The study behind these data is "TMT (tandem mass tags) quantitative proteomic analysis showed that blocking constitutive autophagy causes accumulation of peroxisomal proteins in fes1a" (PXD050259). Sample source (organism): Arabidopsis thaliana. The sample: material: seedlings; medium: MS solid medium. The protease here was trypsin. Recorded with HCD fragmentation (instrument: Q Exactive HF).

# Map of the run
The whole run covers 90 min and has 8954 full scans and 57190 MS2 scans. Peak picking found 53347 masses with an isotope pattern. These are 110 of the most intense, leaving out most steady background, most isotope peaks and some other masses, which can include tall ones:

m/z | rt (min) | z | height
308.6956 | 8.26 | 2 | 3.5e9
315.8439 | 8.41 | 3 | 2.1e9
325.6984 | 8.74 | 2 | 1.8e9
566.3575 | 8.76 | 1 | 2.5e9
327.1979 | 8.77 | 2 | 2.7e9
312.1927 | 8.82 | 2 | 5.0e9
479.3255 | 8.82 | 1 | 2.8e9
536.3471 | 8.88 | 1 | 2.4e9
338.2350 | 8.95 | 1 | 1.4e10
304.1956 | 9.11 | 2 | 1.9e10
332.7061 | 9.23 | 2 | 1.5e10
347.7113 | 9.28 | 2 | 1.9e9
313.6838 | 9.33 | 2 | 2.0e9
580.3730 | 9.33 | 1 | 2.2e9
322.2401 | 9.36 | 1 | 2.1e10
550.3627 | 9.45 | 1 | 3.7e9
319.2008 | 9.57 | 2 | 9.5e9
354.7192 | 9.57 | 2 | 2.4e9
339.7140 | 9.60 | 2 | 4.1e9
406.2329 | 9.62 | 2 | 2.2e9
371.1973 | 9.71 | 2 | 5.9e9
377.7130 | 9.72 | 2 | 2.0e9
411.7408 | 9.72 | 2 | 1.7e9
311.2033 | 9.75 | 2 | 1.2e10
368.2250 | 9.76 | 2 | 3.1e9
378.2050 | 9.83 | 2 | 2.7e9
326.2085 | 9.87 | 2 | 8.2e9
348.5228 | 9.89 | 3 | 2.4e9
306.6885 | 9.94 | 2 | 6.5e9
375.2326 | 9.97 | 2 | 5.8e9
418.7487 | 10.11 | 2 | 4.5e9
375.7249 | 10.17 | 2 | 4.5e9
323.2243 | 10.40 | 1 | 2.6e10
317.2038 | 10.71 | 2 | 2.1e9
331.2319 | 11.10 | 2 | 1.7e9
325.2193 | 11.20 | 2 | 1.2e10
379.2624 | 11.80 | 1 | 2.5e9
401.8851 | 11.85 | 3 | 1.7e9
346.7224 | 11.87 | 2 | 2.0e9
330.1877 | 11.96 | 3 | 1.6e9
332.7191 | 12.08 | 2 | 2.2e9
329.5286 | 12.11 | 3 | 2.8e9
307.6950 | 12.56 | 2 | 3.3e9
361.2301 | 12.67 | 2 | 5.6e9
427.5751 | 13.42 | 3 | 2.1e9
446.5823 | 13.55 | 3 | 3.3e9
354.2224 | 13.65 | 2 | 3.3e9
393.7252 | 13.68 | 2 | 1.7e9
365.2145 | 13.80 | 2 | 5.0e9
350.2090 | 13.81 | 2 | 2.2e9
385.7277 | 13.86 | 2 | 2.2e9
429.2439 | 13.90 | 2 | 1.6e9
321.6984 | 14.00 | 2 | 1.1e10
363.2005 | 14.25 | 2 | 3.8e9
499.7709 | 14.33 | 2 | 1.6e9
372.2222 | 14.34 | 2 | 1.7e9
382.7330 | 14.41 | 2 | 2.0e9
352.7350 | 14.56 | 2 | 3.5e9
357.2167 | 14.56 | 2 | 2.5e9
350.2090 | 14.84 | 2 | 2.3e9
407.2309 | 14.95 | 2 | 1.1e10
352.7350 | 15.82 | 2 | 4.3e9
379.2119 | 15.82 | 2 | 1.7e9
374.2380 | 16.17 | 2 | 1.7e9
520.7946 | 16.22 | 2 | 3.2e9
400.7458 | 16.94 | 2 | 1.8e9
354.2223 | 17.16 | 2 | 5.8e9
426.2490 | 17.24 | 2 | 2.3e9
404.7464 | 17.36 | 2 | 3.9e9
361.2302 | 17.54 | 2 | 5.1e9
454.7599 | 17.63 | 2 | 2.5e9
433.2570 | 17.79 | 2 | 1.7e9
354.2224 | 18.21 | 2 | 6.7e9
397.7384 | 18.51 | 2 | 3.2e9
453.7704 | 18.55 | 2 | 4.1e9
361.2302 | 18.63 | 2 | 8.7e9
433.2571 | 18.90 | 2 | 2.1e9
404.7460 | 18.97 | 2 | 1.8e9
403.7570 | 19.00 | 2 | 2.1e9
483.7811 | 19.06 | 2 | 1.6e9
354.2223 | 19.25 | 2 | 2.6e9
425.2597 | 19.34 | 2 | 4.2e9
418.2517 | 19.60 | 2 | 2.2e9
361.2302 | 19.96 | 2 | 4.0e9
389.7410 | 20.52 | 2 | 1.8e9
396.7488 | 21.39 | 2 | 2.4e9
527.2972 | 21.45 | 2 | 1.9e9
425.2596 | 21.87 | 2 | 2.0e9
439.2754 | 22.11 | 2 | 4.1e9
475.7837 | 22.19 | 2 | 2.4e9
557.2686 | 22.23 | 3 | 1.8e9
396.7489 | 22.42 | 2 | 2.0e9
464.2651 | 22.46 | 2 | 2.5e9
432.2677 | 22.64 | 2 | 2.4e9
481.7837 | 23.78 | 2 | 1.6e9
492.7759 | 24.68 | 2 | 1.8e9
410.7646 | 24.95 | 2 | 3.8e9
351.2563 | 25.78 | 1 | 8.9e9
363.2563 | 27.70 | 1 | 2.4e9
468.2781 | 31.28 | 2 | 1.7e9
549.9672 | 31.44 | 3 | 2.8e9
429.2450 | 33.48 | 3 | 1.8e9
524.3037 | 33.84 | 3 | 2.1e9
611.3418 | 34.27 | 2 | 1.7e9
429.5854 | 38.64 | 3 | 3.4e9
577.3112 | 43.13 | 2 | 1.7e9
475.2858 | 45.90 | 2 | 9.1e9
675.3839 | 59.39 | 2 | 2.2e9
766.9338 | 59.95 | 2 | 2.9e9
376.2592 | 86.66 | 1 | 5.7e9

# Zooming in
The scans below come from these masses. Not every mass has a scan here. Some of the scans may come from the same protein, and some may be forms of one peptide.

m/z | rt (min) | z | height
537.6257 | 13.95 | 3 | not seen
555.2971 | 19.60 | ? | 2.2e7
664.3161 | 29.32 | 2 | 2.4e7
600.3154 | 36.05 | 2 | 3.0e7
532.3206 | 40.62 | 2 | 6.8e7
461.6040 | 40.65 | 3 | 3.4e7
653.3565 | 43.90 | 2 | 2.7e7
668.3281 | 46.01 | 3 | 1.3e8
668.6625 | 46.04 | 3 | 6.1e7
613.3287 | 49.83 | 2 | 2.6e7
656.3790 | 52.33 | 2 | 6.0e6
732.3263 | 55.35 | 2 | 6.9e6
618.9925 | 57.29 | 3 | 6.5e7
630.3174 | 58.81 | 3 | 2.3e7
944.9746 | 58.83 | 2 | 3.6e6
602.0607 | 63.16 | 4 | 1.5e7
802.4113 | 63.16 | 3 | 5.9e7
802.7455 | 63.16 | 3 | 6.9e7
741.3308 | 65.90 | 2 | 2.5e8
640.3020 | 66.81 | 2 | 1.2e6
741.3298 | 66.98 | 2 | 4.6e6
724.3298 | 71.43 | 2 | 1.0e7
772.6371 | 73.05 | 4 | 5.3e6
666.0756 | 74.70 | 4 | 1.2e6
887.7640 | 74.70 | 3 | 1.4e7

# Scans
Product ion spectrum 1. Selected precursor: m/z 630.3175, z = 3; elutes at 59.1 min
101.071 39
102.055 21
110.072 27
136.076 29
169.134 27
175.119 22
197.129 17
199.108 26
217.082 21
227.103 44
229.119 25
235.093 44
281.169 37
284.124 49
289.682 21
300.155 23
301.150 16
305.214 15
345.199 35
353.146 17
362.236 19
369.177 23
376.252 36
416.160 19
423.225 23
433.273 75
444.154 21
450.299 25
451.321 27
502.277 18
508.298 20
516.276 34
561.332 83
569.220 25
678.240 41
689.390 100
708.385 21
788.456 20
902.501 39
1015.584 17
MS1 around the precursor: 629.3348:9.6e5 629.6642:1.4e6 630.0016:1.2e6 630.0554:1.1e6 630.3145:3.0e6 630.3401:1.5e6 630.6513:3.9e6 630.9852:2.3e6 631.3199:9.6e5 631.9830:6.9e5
Ions assigned: 235.093 -> y(2) +TD, 678.240 -> y(6), 362.236 -> b(1) +(tmtpro)-G, 433.273 -> b(2) +A, 561.332 -> b(3) +Q, 689.390 -> b(4) +Q, 788.456 -> b(5) +V, 902.501 -> b(6) +N, 1015.584 -> b(7) +L, 217.082 -> y(2)-18, 284.124 -> internal PEG, 423.225 -> internal PVPE, 444.154 -> internal PEGC(cam), 101.071 -> imm Q, 102.055 -> imm E, 305.214 -> intact tag
Best candidate: (tmtpro)-GAQQVNLPVPEGC(cam)TD
Chance of being right: 0.99
Protein: Ribulose bisphosphate carboxylase/oxygenase activase, chloroplastic (RCA, P10896)

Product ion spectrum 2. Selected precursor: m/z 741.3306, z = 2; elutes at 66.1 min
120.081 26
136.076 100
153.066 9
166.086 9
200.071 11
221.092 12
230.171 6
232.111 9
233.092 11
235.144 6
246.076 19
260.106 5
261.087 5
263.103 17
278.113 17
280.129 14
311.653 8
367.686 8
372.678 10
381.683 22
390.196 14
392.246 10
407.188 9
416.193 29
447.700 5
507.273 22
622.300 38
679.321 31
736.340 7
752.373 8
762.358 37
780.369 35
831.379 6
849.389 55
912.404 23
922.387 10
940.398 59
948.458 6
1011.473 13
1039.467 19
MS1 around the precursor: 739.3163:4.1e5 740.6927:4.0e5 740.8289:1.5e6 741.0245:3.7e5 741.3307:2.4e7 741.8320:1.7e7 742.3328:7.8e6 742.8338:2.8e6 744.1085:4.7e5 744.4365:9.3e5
Ions assigned: 166.086 -> y(1) +F, 280.129 -> y(2) +N, 392.246 -> b(1) +(tmtpro)-S, 507.273 -> b(2) +D, 622.300 -> b(3) +D, 679.321 -> b(4) +G, 780.369 -> b(5) +T, 940.398 -> b(6) +C(cam), 1039.467 -> b(7) +V, 263.103 -> y(2)-17, 762.358 -> b(5)-18, 922.387 -> b(6)-18, 752.373 -> a(5), 912.404 -> a(6), 1011.473 -> a(7), 232.111 -> internal C(cam)V-28, 260.106 -> internal C(cam)V, 278.113 -> internal YN, 120.081 -> imm F, 136.076 -> imm Y
Best candidate: (tmtpro)-SDDGTC(cam)VYNF
Chance of being right: 0.99
Protein: Ribulose bisphosphate carboxylase/oxygenase activase, chloroplastic (RCA, P10896)

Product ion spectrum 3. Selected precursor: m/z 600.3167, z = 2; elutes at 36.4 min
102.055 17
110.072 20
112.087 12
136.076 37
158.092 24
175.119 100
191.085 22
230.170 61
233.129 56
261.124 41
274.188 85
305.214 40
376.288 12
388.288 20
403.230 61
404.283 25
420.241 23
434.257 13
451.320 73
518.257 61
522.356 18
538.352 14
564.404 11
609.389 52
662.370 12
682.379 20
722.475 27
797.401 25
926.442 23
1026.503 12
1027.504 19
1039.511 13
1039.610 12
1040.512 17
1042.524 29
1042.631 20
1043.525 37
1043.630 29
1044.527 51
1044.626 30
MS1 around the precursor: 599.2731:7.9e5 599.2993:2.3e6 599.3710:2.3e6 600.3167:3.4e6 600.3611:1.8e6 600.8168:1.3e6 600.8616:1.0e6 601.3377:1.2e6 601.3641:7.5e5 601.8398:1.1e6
Ions assigned: 175.119 -> y(1) +R, 274.188 -> y(2) +V, 403.230 -> y(3) +E, 518.257 -> y(4) +D, 404.283 -> b(1) +(tmtpro)-V, 682.379 -> b(3) +YD, 797.401 -> b(4) +D, 926.442 -> b(5) +E, 158.092 -> y(1)-17, 376.288 -> a(1), 102.055 -> imm E, 112.087 -> imm R-17, 136.076 -> imm Y, 305.214 -> intact tag
Best candidate: (tmtpro)-VYDDEVR
Chance of being right: 0.99
Protein: Ribulose bisphosphate carboxylase/oxygenase activase, chloroplastic (RCA, P10896)

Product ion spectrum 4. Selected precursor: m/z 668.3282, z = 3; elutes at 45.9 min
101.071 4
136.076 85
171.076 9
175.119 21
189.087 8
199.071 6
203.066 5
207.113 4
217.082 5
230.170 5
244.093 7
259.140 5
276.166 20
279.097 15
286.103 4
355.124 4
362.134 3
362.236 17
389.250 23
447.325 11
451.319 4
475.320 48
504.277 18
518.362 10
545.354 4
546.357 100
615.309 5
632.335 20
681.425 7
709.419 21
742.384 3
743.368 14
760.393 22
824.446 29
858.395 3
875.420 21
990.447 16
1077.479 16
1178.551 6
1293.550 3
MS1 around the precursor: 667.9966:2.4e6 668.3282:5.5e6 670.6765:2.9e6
Ions assigned: 175.119 -> y(1) +R, 276.166 -> y(2) +T, 389.250 -> y(3) +I, 504.277 -> y(4) +D, 632.335 -> y(5) +Q, 760.393 -> y(6) +Q, 875.420 -> y(7) +D, 990.447 -> y(8) +D, 1077.479 -> y(9) +S, 1293.550 -> y(11) +DT, 362.236 -> b(1) +(tmtpro)-G, 475.320 -> b(2) +L, 546.357 -> b(3) +A, 709.419 -> b(4) +Y, 824.446 -> b(5) +D, 259.140 -> y(2)-17, 615.309 -> y(5)-17, 742.384 -> y(6)-18, 743.368 -> y(6)-17, 858.395 -> y(7)-17, 447.325 -> a(2), 518.362 -> a(3), 681.425 -> a(4), 171.076 -> internal TS-18, 189.087 -> internal TS, 199.071 -> internal DT-18, 203.066 -> internal SD, 217.082 -> internal DT, 244.093 -> internal DQ, 279.097 -> internal YD, 101.071 -> imm Q, 136.076 -> imm Y
Best candidate: (tmtpro)-GLAYDTSDDQQDITR with an M+1 precursor
Chance of being right: 0.99
Protein: Ribulose bisphosphate carboxylase/oxygenase activase, chloroplastic (RCA, P10896)

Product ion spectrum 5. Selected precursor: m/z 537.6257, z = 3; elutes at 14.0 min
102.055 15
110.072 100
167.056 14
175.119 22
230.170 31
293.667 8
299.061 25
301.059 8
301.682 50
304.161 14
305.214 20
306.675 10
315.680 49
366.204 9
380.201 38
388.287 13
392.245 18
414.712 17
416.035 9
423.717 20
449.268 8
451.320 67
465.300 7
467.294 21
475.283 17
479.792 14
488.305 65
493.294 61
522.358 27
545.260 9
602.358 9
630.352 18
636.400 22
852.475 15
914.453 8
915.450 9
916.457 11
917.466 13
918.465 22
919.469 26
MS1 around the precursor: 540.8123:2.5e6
Ions assigned: 451.320 -> y(1) +K(tmtpro), 522.358 -> y(2) +A, 636.400 -> y(3) +N, 852.475 -> y(5) +SE, 392.245 -> b(1) +(tmtpro)-S, 493.294 -> b(2) +T, 630.352 -> b(3) +H, 315.680 -> b(3)^2+, 380.201 -> b(4)^2+ +E, 423.717 -> b(5)^2+ +S, 545.260 -> b(7)^2+ +EN, 475.283 -> b(2)-18, 306.675 -> b(3)-18^2+, 414.712 -> b(5)-18^2+, 465.300 -> a(2), 602.358 -> a(3), 102.055 -> imm E, 110.072 -> imm H, 305.214 -> intact tag
Best candidate: (tmtpro)-STHESENAK(tmtpro)
Chance of being right: 0.99
Protein: Splicing factor SF3a60 homolog (ATO, Q9FG01)

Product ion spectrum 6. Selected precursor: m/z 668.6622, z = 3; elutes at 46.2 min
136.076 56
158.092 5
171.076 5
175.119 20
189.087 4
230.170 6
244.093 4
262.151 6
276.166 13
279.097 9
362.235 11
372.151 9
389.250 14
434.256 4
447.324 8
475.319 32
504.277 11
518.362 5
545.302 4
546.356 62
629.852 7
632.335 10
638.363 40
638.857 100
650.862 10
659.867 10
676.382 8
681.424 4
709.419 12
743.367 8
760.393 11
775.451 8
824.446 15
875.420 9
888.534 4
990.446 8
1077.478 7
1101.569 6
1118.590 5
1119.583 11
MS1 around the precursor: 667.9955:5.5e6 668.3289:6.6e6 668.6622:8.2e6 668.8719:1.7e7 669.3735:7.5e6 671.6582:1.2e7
Ions assigned: 175.119 -> y(1) +R, 276.166 -> y(2) +T, 389.250 -> y(3) +I, 504.277 -> y(4) +D, 632.335 -> y(5) +Q, 760.393 -> y(6) +Q, 875.420 -> y(7) +D, 990.446 -> y(8) +D, 1077.478 -> y(9) +S, 362.235 -> b(1) +(tmtpro)-G, 475.319 -> b(2) +L, 546.356 -> b(3) +A, 709.419 -> b(4) +Y, 824.446 -> b(5) +D, 158.092 -> y(1)-17, 743.367 -> y(6)-17, 447.324 -> a(2), 518.362 -> a(3), 681.424 -> a(4), 171.076 -> internal TS-18, 189.087 -> internal TS, 244.093 -> internal DQ, 279.097 -> internal YD, 372.151 -> internal DQQ, 136.076 -> imm Y
Best candidate: (tmtpro)-GLAYDTSDDQQDITR with an M+2 precursor
Chance of being right: 0.99
Protein: Ribulose bisphosphate carboxylase/oxygenase activase, chloroplastic (RCA, P10896)

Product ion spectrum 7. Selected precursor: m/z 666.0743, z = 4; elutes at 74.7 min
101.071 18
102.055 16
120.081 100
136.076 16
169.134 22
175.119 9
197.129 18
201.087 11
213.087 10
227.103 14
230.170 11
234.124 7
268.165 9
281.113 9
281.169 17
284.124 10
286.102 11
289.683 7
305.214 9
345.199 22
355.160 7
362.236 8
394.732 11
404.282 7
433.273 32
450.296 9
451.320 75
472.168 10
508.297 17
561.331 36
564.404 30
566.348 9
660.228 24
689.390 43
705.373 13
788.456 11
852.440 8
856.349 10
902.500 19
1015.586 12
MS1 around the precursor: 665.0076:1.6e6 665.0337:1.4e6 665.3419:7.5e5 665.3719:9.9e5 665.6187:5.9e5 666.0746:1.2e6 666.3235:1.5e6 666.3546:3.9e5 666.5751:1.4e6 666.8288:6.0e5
Relative to scan 1, this peptide measures about 772.34 Da heavier. Recurring here: that scan's b(1), b(2), b(3), b(4), b(5), b(6) and b(7).
Ions assigned: 281.113 -> y(2) +FD, 362.236 -> b(1) +(tmtpro)-G, 433.273 -> b(2) +A, 561.331 -> b(3) +Q, 689.390 -> b(4) +Q, 788.456 -> b(5) +V, 902.500 -> b(6) +N, 1015.586 -> b(7) +L, 268.165 -> internal PVA, 284.124 -> internal PEG, 660.228 -> internal PEGC(cam)TD, 101.071 -> imm Q, 102.055 -> imm E, 120.081 -> imm F, 305.214 -> intact tag
Best candidate: (tmtpro)-GAQQVNLPVPEGC(cam)TDPVAENFD
Chance of being right: 0.90
Protein: Ribulose bisphosphate carboxylase/oxygenase activase, chloroplastic (RCA, P10896)

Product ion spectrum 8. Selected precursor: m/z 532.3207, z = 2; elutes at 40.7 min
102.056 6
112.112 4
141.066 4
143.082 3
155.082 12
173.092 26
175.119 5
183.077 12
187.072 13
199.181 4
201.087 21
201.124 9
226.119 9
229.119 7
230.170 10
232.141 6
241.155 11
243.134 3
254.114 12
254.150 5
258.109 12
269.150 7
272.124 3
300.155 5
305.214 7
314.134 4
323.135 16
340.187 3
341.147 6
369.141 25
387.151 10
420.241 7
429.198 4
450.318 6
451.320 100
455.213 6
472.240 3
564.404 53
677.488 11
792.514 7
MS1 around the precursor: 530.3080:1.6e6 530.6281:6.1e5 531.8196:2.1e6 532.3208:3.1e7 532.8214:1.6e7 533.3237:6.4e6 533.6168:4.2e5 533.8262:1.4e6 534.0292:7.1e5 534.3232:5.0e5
Ions assigned: 451.320 -> y(1) +K(tmtpro), 564.404 -> y(2) +I, 677.488 -> y(3) +L, 792.514 -> y(4) +D, 201.087 -> b(2) +EA, 272.124 -> b(3) +A, 387.151 -> b(4) +D, 183.077 -> b(2)-18, 254.114 -> b(3)-18, 369.141 -> b(4)-18, 102.056 -> a(1), 173.092 -> a(2), 143.082 -> internal AA, 187.072 -> internal AD, 201.124 -> internal DL-28, 229.119 -> internal DL, 258.109 -> internal AAD, 300.155 -> internal ADL, 305.214 -> intact tag
Best candidate: EAADLIK(tmtpro)
Chance of being right: 0.99
Protein: Ribulose bisphosphate carboxylase/oxygenase activase, chloroplastic (RCA, P10896)

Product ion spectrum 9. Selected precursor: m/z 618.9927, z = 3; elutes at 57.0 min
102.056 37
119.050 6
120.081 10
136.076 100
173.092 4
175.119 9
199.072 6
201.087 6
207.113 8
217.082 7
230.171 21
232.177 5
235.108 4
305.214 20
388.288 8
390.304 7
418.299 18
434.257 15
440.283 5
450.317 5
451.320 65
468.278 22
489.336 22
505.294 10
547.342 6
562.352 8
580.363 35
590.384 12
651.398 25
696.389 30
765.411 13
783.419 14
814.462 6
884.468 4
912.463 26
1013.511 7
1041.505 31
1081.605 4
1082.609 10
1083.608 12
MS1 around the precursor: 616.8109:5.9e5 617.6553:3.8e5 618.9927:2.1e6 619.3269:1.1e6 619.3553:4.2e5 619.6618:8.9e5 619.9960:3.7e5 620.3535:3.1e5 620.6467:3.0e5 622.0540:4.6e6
Ions assigned: 451.320 -> y(1) +K(tmtpro), 580.363 -> y(2) +E, 651.398 -> y(3) +A, 814.462 -> y(4) +Y, 468.278 -> b(1) +(tmtpro)-Y, 696.389 -> b(3) +LD, 783.419 -> b(4) +S, 912.463 -> b(5) +E, 1041.505 -> b(6) +E, 562.352 -> y(2)-18, 765.411 -> b(4)-18, 440.283 -> a(1), 884.468 -> a(5), 1013.511 -> a(6), 173.092 -> internal AE-28, 199.072 -> internal SE-18, 201.087 -> internal AE, 207.113 -> internal YA-28, 217.082 -> internal SE, 235.108 -> internal YA, 102.056 -> imm E, 136.076 -> imm Y, 305.214 -> intact tag
Best candidate: (tmtpro)-YLDSEEYAEK(tmtpro)
Chance of being right: 0.99
Protein: Uncharacterized protein At5g60840 (MAE1.8, Q8GXK2)

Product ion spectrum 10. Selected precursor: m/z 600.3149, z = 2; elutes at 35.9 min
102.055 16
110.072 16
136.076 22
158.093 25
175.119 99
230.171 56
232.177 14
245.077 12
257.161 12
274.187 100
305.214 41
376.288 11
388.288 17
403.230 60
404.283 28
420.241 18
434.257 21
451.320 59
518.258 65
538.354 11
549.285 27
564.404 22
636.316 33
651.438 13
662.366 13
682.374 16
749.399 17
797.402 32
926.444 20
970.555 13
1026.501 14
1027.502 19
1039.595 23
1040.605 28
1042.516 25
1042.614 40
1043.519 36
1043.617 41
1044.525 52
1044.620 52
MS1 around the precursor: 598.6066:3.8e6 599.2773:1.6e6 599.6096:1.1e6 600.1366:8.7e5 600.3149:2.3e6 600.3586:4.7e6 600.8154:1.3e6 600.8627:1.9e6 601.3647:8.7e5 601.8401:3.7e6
The same precursor as scan 3. The peaks in common include that scan's b(1), b(3), b(4), b(5), y(1), y(2), y(3) and y(4).
Ions assigned: 175.119 -> y(1) +R, 274.187 -> y(2) +V, 403.230 -> y(3) +E, 518.258 -> y(4) +D, 404.283 -> b(1) +(tmtpro)-V, 682.374 -> b(3) +YD, 797.402 -> b(4) +D, 926.444 -> b(5) +E, 158.093 -> y(1)-17, 257.161 -> y(2)-17, 376.288 -> a(1), 102.055 -> imm E, 136.076 -> imm Y, 305.214 -> intact tag
Best candidate: (tmtpro)-VYDDEVR
Chance of being right: 0.99
Protein: Ribulose bisphosphate carboxylase/oxygenase activase, chloroplastic (RCA, P10896)

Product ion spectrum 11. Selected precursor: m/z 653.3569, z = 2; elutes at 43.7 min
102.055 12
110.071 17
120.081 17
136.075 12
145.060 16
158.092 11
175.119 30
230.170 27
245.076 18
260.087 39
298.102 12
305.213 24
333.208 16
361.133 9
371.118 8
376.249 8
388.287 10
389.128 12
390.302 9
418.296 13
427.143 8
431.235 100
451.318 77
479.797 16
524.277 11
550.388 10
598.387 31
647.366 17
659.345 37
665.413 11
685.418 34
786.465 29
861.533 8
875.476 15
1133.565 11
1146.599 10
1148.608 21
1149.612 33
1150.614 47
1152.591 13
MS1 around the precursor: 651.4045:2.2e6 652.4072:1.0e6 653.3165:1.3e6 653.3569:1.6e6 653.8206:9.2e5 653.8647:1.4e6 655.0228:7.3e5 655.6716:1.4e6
Ions assigned: 175.119 -> y(1) +R, 431.235 -> y(5), 659.345 -> y(7) +LD, 418.296 -> b(1) +(tmtpro)-I, 647.366 -> b(3) +ND, 875.476 -> b(5) +LD, 158.092 -> y(1)-17, 390.302 -> a(1), 305.213 -> intact tag
Best candidate: (tmtpro)-INDLDAGAGR
Chance of being right: 0.60
Runners-up: another sequence or form, probability 0.40
Protein: Ribulose bisphosphate carboxylase/oxygenase activase, chloroplastic (RCA, P10896), if the peptide is right

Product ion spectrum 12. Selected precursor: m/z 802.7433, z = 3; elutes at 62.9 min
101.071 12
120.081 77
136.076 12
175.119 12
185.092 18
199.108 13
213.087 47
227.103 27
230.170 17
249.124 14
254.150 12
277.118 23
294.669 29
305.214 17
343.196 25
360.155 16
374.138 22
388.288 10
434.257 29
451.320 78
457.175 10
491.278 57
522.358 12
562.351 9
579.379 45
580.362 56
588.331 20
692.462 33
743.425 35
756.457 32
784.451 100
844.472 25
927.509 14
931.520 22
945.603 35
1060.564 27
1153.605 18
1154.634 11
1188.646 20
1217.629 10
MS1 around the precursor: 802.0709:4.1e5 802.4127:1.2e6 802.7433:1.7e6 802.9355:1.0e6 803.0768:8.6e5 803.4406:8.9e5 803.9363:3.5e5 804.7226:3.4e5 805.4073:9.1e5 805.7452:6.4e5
Ions assigned: 451.320 -> y(1) +K(tmtpro), 580.362 -> y(2) +E, 743.425 -> y(3) +Y, 844.472 -> y(4) +T, 434.257 -> b(1) +(tmtpro)-E, 491.278 -> b(2) +G, 588.331 -> b(3) +P, 784.451 -> b(5) +PV, 931.520 -> b(6) +F, 1060.564 -> b(7) +E, 562.351 -> y(2)-18, 927.509 -> y(5)-64, 1153.605 -> y(7)-64, 756.457 -> a(5), 199.108 -> internal PE-28, 227.103 -> internal PE, 249.124 -> internal FE-28, 277.118 -> internal FE, 374.138 -> internal PEM(ox), 101.071 -> imm Q, 120.081 -> imm F, 136.076 -> imm Y, 305.214 -> intact tag
Best candidate: (tmtpro)-EGPPVFEQPEM(ox)TYEK(tmtpro) with an M+1 precursor
Chance of being right: 0.95
Protein: Ribulose bisphosphate carboxylase/oxygenase activase, chloroplastic (RCA, P10896)

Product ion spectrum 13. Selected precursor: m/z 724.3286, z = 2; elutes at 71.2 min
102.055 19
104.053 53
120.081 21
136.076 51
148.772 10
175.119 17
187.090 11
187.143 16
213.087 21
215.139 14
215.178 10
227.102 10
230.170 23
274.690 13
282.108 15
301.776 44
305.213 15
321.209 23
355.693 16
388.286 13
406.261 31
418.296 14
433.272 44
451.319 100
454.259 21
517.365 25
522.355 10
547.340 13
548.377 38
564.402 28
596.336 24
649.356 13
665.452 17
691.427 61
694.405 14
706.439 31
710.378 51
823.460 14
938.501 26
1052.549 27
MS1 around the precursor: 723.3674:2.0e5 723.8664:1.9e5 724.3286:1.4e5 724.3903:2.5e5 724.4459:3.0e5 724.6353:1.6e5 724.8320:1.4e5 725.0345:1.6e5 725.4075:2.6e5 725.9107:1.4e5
Ions assigned: 433.272 -> b(1) +(tmtpro)-Q, 596.336 -> b(2) +Y, 710.378 -> b(3) +N, 823.460 -> b(4) +L, 104.053 -> imm M, 136.076 -> imm Y, 305.213 -> intact tag
Best candidate: (tmtpro)-QYNLDNMMD
Chance of being right: 0.99
Protein: Ribulose bisphosphate carboxylase/oxygenase activase, chloroplastic (RCA, P10896)

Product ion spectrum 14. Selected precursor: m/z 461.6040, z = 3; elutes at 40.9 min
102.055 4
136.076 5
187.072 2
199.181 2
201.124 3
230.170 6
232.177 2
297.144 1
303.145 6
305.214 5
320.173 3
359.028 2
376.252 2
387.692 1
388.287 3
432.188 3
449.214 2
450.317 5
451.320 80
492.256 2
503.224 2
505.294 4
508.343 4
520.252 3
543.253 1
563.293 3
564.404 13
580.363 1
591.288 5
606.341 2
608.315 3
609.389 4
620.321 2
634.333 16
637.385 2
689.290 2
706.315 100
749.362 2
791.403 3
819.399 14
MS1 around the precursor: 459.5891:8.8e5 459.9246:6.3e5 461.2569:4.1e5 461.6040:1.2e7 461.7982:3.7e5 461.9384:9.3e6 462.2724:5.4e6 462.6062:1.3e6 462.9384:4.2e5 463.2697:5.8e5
Relative to scan 8, the neutral mass is about 319.16 Da heavier. Shared peaks include that scan's y(1) and y(2). Moved by the same mass: that scan's b(2) to 520.252 (b(4) here), b(3) to 591.288 (b(5) here), b(4) to 706.315 (b(6) here).
Ions assigned: 451.320 -> y(1) +K(tmtpro), 564.404 -> y(2) +I, 320.173 -> b(2) +YR, 449.214 -> b(3) +E, 520.252 -> b(4) +A, 591.288 -> b(5) +A, 706.315 -> b(6) +D, 819.399 -> b(7) +L, 303.145 -> b(2)-17, 432.188 -> b(3)-17, 503.224 -> b(4)-17, 689.290 -> b(6)-17, 492.256 -> a(4), 563.293 -> a(5), 791.403 -> a(7), 187.072 -> internal AD, 102.055 -> imm E, 136.076 -> imm Y, 305.214 -> intact tag
Best candidate: YREAADLIK(tmtpro)
Chance of being right: 0.99
Protein: Ribulose bisphosphate carboxylase/oxygenase activase, chloroplastic (RCA, P10896)

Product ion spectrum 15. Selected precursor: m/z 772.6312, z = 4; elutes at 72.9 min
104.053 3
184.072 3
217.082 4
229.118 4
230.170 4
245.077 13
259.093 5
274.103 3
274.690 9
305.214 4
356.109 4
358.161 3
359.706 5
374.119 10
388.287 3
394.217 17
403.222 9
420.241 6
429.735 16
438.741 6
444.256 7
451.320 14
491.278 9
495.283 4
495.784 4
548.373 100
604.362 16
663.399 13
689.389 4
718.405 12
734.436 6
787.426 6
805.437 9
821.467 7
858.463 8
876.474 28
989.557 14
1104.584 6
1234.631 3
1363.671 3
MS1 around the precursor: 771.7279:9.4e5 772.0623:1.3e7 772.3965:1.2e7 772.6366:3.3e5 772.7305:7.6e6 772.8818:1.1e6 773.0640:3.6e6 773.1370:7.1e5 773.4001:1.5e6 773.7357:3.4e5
Ions assigned: 444.256 -> y(4), 689.389 -> b(4), 305.214 -> intact tag
Best candidate: (tmtpro)-GAQQVN(deam)LPVPEGC(cam)TDPVAENFDPTAR
Chance of being right: 0.25
Runners-up: (tmtpro)-GAQQVNLPVPEGC(cam)TDPVAEN(deam)FDPTAR, probability 0.15; (tmtpro)-DAMHRASDYVSHDEEM(ox)ELLSK(tmtpro), probability 0.15; (tmtpro)-GAQQVNLPVPEGC(cam)TDPVAENFDPTAR with an M+1 precursor, probability 0.05; another sequence or form, probability 0.40
Protein: Ribulose bisphosphate carboxylase/oxygenase activase, chloroplastic (RCA, P10896), if the peptide is right

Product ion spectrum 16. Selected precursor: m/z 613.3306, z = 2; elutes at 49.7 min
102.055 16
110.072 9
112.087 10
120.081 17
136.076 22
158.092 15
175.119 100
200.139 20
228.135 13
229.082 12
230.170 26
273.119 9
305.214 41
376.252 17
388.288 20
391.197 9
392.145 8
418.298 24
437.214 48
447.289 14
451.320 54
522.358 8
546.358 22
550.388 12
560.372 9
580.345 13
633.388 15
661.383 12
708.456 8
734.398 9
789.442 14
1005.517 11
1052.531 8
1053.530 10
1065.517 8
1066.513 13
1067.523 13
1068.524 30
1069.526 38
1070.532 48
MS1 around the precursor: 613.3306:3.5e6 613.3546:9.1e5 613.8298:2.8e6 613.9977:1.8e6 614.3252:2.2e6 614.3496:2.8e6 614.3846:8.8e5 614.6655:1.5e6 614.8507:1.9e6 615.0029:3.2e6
Ions assigned: 175.119 -> y(1) +R, 437.214 -> y(3) +FD, 376.252 -> b(1) +(tmtpro)-A, 447.289 -> b(2) +A, 560.372 -> b(3) +L, 789.442 -> b(5) +ND, 158.092 -> y(1)-17, 273.119 -> y(2)-17, 112.087 -> imm R-17, 120.081 -> imm F, 305.214 -> intact tag
Best candidate: (tmtpro)-AALNDFDR
Chance of being right: 0.99
Protein: Large ribosomal subunit protein eL14z (RPL14A, Q9SIM4)

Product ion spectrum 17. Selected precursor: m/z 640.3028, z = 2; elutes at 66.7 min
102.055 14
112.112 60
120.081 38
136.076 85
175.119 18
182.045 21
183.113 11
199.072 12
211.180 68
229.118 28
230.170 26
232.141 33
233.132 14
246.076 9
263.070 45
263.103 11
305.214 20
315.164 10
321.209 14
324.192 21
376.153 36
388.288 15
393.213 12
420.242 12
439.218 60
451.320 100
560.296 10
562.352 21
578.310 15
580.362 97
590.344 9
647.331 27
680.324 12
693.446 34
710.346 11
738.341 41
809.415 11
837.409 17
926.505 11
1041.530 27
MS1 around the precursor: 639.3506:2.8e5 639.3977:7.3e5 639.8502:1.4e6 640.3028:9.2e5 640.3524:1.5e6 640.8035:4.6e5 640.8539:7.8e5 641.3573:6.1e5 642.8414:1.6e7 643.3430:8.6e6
Relative to scan 2, the neutral mass is about 202.06 Da lighter. Shifted by that mass: that scan's b(3) to 420.242 (b(1) here), b(5) to 578.310 (b(3) here), b(6) to 738.341 (b(4) here), b(7) to 837.409 (b(5) here).
Ions assigned: 420.242 -> b(1) +(tmtpro)-D, 578.310 -> b(3) +GT, 738.341 -> b(4) +C(cam), 837.409 -> b(5) +V, 263.103 -> y(2)-17, 560.296 -> b(3)-18, 710.346 -> a(4), 809.415 -> a(5), 120.081 -> imm F, 136.076 -> imm Y, 305.214 -> intact tag
Best candidate: (tmtpro)-DGTC(cam)VYNF
Chance of being right: 0.60
Runners-up: another sequence or form, probability 0.40
Protein: Ribulose bisphosphate carboxylase/oxygenase activase, chloroplastic (RCA, P10896), if the peptide is right

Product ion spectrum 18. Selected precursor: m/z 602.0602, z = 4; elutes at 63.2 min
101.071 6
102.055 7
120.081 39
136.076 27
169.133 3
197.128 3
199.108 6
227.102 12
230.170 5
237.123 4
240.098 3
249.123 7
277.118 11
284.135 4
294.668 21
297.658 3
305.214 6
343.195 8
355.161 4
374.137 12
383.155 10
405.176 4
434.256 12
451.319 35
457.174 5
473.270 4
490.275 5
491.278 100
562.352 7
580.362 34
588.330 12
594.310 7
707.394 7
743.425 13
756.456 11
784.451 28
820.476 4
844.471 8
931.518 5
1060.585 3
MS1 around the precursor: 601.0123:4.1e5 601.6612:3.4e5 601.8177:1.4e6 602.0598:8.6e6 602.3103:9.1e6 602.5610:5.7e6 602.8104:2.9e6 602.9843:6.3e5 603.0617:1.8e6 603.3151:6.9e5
Ions assigned: 451.319 -> y(1) +K(tmtpro), 580.362 -> y(2) +E, 743.425 -> y(3) +Y, 844.471 -> y(4) +T, 434.256 -> b(1) +(tmtpro)-E, 491.278 -> b(2) +G, 588.330 -> b(3) +P, 784.451 -> b(5) +PV, 931.518 -> b(6) +F, 562.352 -> y(2)-18, 473.270 -> b(2)-18, 756.456 -> a(5), 169.133 -> internal PV-28, 197.128 -> internal PV, 199.108 -> internal PE-28, 227.102 -> internal PE, 249.123 -> internal FE-28, 277.118 -> internal FE, 355.161 -> internal EQP, 374.137 -> internal PEM(ox), 405.176 -> internal FEQ, 101.071 -> imm Q, 102.055 -> imm E, 120.081 -> imm F, 136.076 -> imm Y, 305.214 -> intact tag
Best candidate: (tmtpro)-EGPPVFEQPEM(ox)TYEK(tmtpro)
Chance of being right: 0.99
Protein: Ribulose bisphosphate carboxylase/oxygenase activase, chloroplastic (RCA, P10896)

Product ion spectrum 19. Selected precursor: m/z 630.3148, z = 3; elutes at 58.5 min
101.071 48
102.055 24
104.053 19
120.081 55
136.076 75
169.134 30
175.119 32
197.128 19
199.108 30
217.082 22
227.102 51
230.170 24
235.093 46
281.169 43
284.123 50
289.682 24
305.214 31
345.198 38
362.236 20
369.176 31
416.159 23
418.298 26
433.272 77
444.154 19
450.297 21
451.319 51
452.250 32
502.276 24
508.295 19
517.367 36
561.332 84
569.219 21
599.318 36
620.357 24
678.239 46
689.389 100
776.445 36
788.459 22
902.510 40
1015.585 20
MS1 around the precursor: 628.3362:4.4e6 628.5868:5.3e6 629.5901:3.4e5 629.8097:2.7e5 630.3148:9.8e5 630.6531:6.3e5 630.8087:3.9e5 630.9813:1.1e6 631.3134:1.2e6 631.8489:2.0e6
The same precursor as scan 1. Shared peaks include that scan's b(2), b(3), b(4), b(5), b(6), b(7), y(2) and y(6).
Ions assigned: 235.093 -> y(2) +TD, 678.239 -> y(6), 362.236 -> b(1) +(tmtpro)-G, 433.272 -> b(2) +A, 561.332 -> b(3) +Q, 689.389 -> b(4) +Q, 788.459 -> b(5) +V, 902.510 -> b(6) +N, 1015.585 -> b(7) +L, 217.082 -> y(2)-18, 284.123 -> internal PEG, 444.154 -> internal PEGC(cam), 101.071 -> imm Q, 102.055 -> imm E, 305.214 -> intact tag
Best candidate: (tmtpro)-GAQQVNLPVPEGC(cam)TD
Chance of being right: 0.99
Protein: Ribulose bisphosphate carboxylase/oxygenase activase, chloroplastic (RCA, P10896)

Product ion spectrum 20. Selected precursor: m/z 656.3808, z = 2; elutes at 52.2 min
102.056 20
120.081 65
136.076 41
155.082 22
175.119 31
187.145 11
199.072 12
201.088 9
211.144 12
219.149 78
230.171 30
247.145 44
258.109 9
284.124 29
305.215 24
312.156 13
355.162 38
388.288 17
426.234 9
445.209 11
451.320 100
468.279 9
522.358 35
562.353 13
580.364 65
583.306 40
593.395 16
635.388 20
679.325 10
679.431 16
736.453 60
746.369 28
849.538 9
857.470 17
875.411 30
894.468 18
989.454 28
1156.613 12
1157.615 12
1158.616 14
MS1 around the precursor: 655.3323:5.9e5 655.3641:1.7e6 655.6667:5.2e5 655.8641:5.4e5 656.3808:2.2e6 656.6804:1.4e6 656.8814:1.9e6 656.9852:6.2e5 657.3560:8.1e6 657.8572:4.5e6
Ions assigned: 451.320 -> y(1) +K(tmtpro), 580.364 -> y(2) +E, 679.431 -> y(3) +V, 736.453 -> y(4) +G, 849.538 -> y(5) +L, 247.145 -> b(2) +FV, 562.353 -> y(2)-18, 445.209 -> b(4)-18, 219.149 -> a(2), 102.056 -> imm E, 120.081 -> imm F, 305.215 -> intact tag
Best candidate: FVESLGVEK(tmtpro)
Chance of being right: 0.99
Protein: Ribulose bisphosphate carboxylase/oxygenase activase, chloroplastic (RCA, P10896)

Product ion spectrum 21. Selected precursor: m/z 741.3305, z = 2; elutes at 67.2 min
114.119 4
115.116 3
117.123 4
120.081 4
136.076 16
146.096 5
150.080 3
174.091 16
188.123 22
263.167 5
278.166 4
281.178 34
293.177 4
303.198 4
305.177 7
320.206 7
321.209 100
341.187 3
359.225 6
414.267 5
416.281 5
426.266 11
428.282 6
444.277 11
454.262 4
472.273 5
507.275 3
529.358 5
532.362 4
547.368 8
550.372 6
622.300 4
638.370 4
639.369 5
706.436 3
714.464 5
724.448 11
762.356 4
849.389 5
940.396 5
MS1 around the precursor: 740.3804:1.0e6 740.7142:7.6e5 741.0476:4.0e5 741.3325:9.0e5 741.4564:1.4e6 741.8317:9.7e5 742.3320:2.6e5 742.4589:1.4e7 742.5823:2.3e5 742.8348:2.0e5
The same precursor as scan 2. The peaks in common include that scan's b(2), b(3) and b(6).
Ions assigned: 507.275 -> b(2) +(tmtpro)-SD, 622.300 -> b(3) +D, 940.396 -> b(6) +GTC(cam), 762.356 -> b(5)-18, 120.081 -> imm F, 136.076 -> imm Y
Best candidate: (tmtpro)-SDDGTC(cam)VYNF
Chance of being right: 0.90
Protein: Ribulose bisphosphate carboxylase/oxygenase activase, chloroplastic (RCA, P10896)

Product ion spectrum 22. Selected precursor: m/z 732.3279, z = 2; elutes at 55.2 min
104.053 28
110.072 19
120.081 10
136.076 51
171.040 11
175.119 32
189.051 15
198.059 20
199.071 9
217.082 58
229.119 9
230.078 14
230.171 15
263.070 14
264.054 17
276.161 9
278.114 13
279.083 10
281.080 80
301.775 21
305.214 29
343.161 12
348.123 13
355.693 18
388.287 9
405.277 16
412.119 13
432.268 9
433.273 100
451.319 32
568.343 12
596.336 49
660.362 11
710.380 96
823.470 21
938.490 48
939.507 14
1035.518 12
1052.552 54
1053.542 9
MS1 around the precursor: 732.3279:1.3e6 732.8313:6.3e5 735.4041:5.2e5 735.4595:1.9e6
Relative to scan 13, the neutral mass is about 16.00 Da heavier. Recurring here: scan 13's b(1), b(2), b(3) and b(4).
Ions assigned: 281.080 -> y(2) +M(ox)D, 412.119 -> y(3) +M, 433.273 -> b(1) +(tmtpro)-Q, 596.336 -> b(2) +Y, 710.380 -> b(3) +N, 823.470 -> b(4) +L, 938.490 -> b(5) +D, 217.082 -> y(2)-64, 263.070 -> y(2)-18, 348.123 -> y(3)-64, 405.277 -> a(1), 568.343 -> a(2), 229.119 -> internal LD, 230.078 -> internal DN, 278.114 -> internal YN, 279.083 -> internal MM(ox), 343.161 -> internal NLD, 104.053 -> imm M, 136.076 -> imm Y, 305.214 -> intact tag
Best candidate: (tmtpro)-QYNLDNMM(ox)D
Chance of being right: 0.99
Protein: Ribulose bisphosphate carboxylase/oxygenase activase, chloroplastic (RCA, P10896)

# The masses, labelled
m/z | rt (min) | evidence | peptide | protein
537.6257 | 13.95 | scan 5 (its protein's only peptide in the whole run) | (tmtpro)-STHESENAK(tmtpro) | ATO (rests on one peptide)
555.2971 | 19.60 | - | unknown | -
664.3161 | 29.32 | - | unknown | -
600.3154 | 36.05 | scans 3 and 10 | (tmtpro)-VYDDEVR | RCA
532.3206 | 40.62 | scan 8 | EAADLIK(tmtpro) | RCA
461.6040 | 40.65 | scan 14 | YREAADLIK(tmtpro) | RCA
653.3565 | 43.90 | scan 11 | (tmtpro)-INDLDAGAGR (uncertain) | RCA, if the peptide is right
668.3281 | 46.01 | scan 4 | (tmtpro)-GLAYDTSDDQQDITR with an M+1 precursor | RCA
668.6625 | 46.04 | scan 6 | (tmtpro)-GLAYDTSDDQQDITR with an M+2 precursor | RCA
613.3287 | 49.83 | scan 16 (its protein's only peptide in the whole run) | (tmtpro)-AALNDFDR | RPL14A (rests on one peptide)
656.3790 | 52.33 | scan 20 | FVESLGVEK(tmtpro) | RCA
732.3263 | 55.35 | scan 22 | (tmtpro)-QYNLDNMM(ox)D | RCA
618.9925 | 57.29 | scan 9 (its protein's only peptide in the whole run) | (tmtpro)-YLDSEEYAEK(tmtpro) | MAE1.8 (rests on one peptide)
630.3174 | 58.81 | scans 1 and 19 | (tmtpro)-GAQQVNLPVPEGC(cam)TD | RCA
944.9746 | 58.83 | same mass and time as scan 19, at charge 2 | (tmtpro)-GAQQVNLPVPEGC(cam)TD | RCA
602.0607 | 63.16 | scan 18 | (tmtpro)-EGPPVFEQPEM(ox)TYEK(tmtpro) | RCA
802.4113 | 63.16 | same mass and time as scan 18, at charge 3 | (tmtpro)-EGPPVFEQPEM(ox)TYEK(tmtpro) | RCA
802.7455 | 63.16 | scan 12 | (tmtpro)-EGPPVFEQPEM(ox)TYEK(tmtpro) with an M+1 precursor | RCA
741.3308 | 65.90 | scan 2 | (tmtpro)-SDDGTC(cam)VYNF | RCA
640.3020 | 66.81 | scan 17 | (tmtpro)-DGTC(cam)VYNF (uncertain) | RCA, if the peptide is right
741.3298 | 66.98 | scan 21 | (tmtpro)-SDDGTC(cam)VYNF | RCA
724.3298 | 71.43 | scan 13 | (tmtpro)-QYNLDNMMD | RCA
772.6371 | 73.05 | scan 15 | (tmtpro)-GAQQVN(deam)LPVPEGC(cam)TDPVAENFDPTAR (only a guess) | RCA, if the peptide is right
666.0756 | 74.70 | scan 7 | (tmtpro)-GAQQVNLPVPEGC(cam)TDPVAENFD | RCA
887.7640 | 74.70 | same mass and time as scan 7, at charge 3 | (tmtpro)-GAQQVNLPVPEGC(cam)TDPVAENFD | RCA

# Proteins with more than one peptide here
- Scans 1, 2, 3, 4, 6, 7, 8, 10, 12, 13, 14, 18, 19, 20, 21 and 22: 10 peptides of Ribulose bisphosphate carboxylase/oxygenase activase, chloroplastic (RCA, P10896). These scans cover residues 73-87, 121-129, 210-218, 352-358, 360-368, 378-392, 439-460 and 465-474 of its 474 residues. Scans 11, 15 and 17 may belong here too.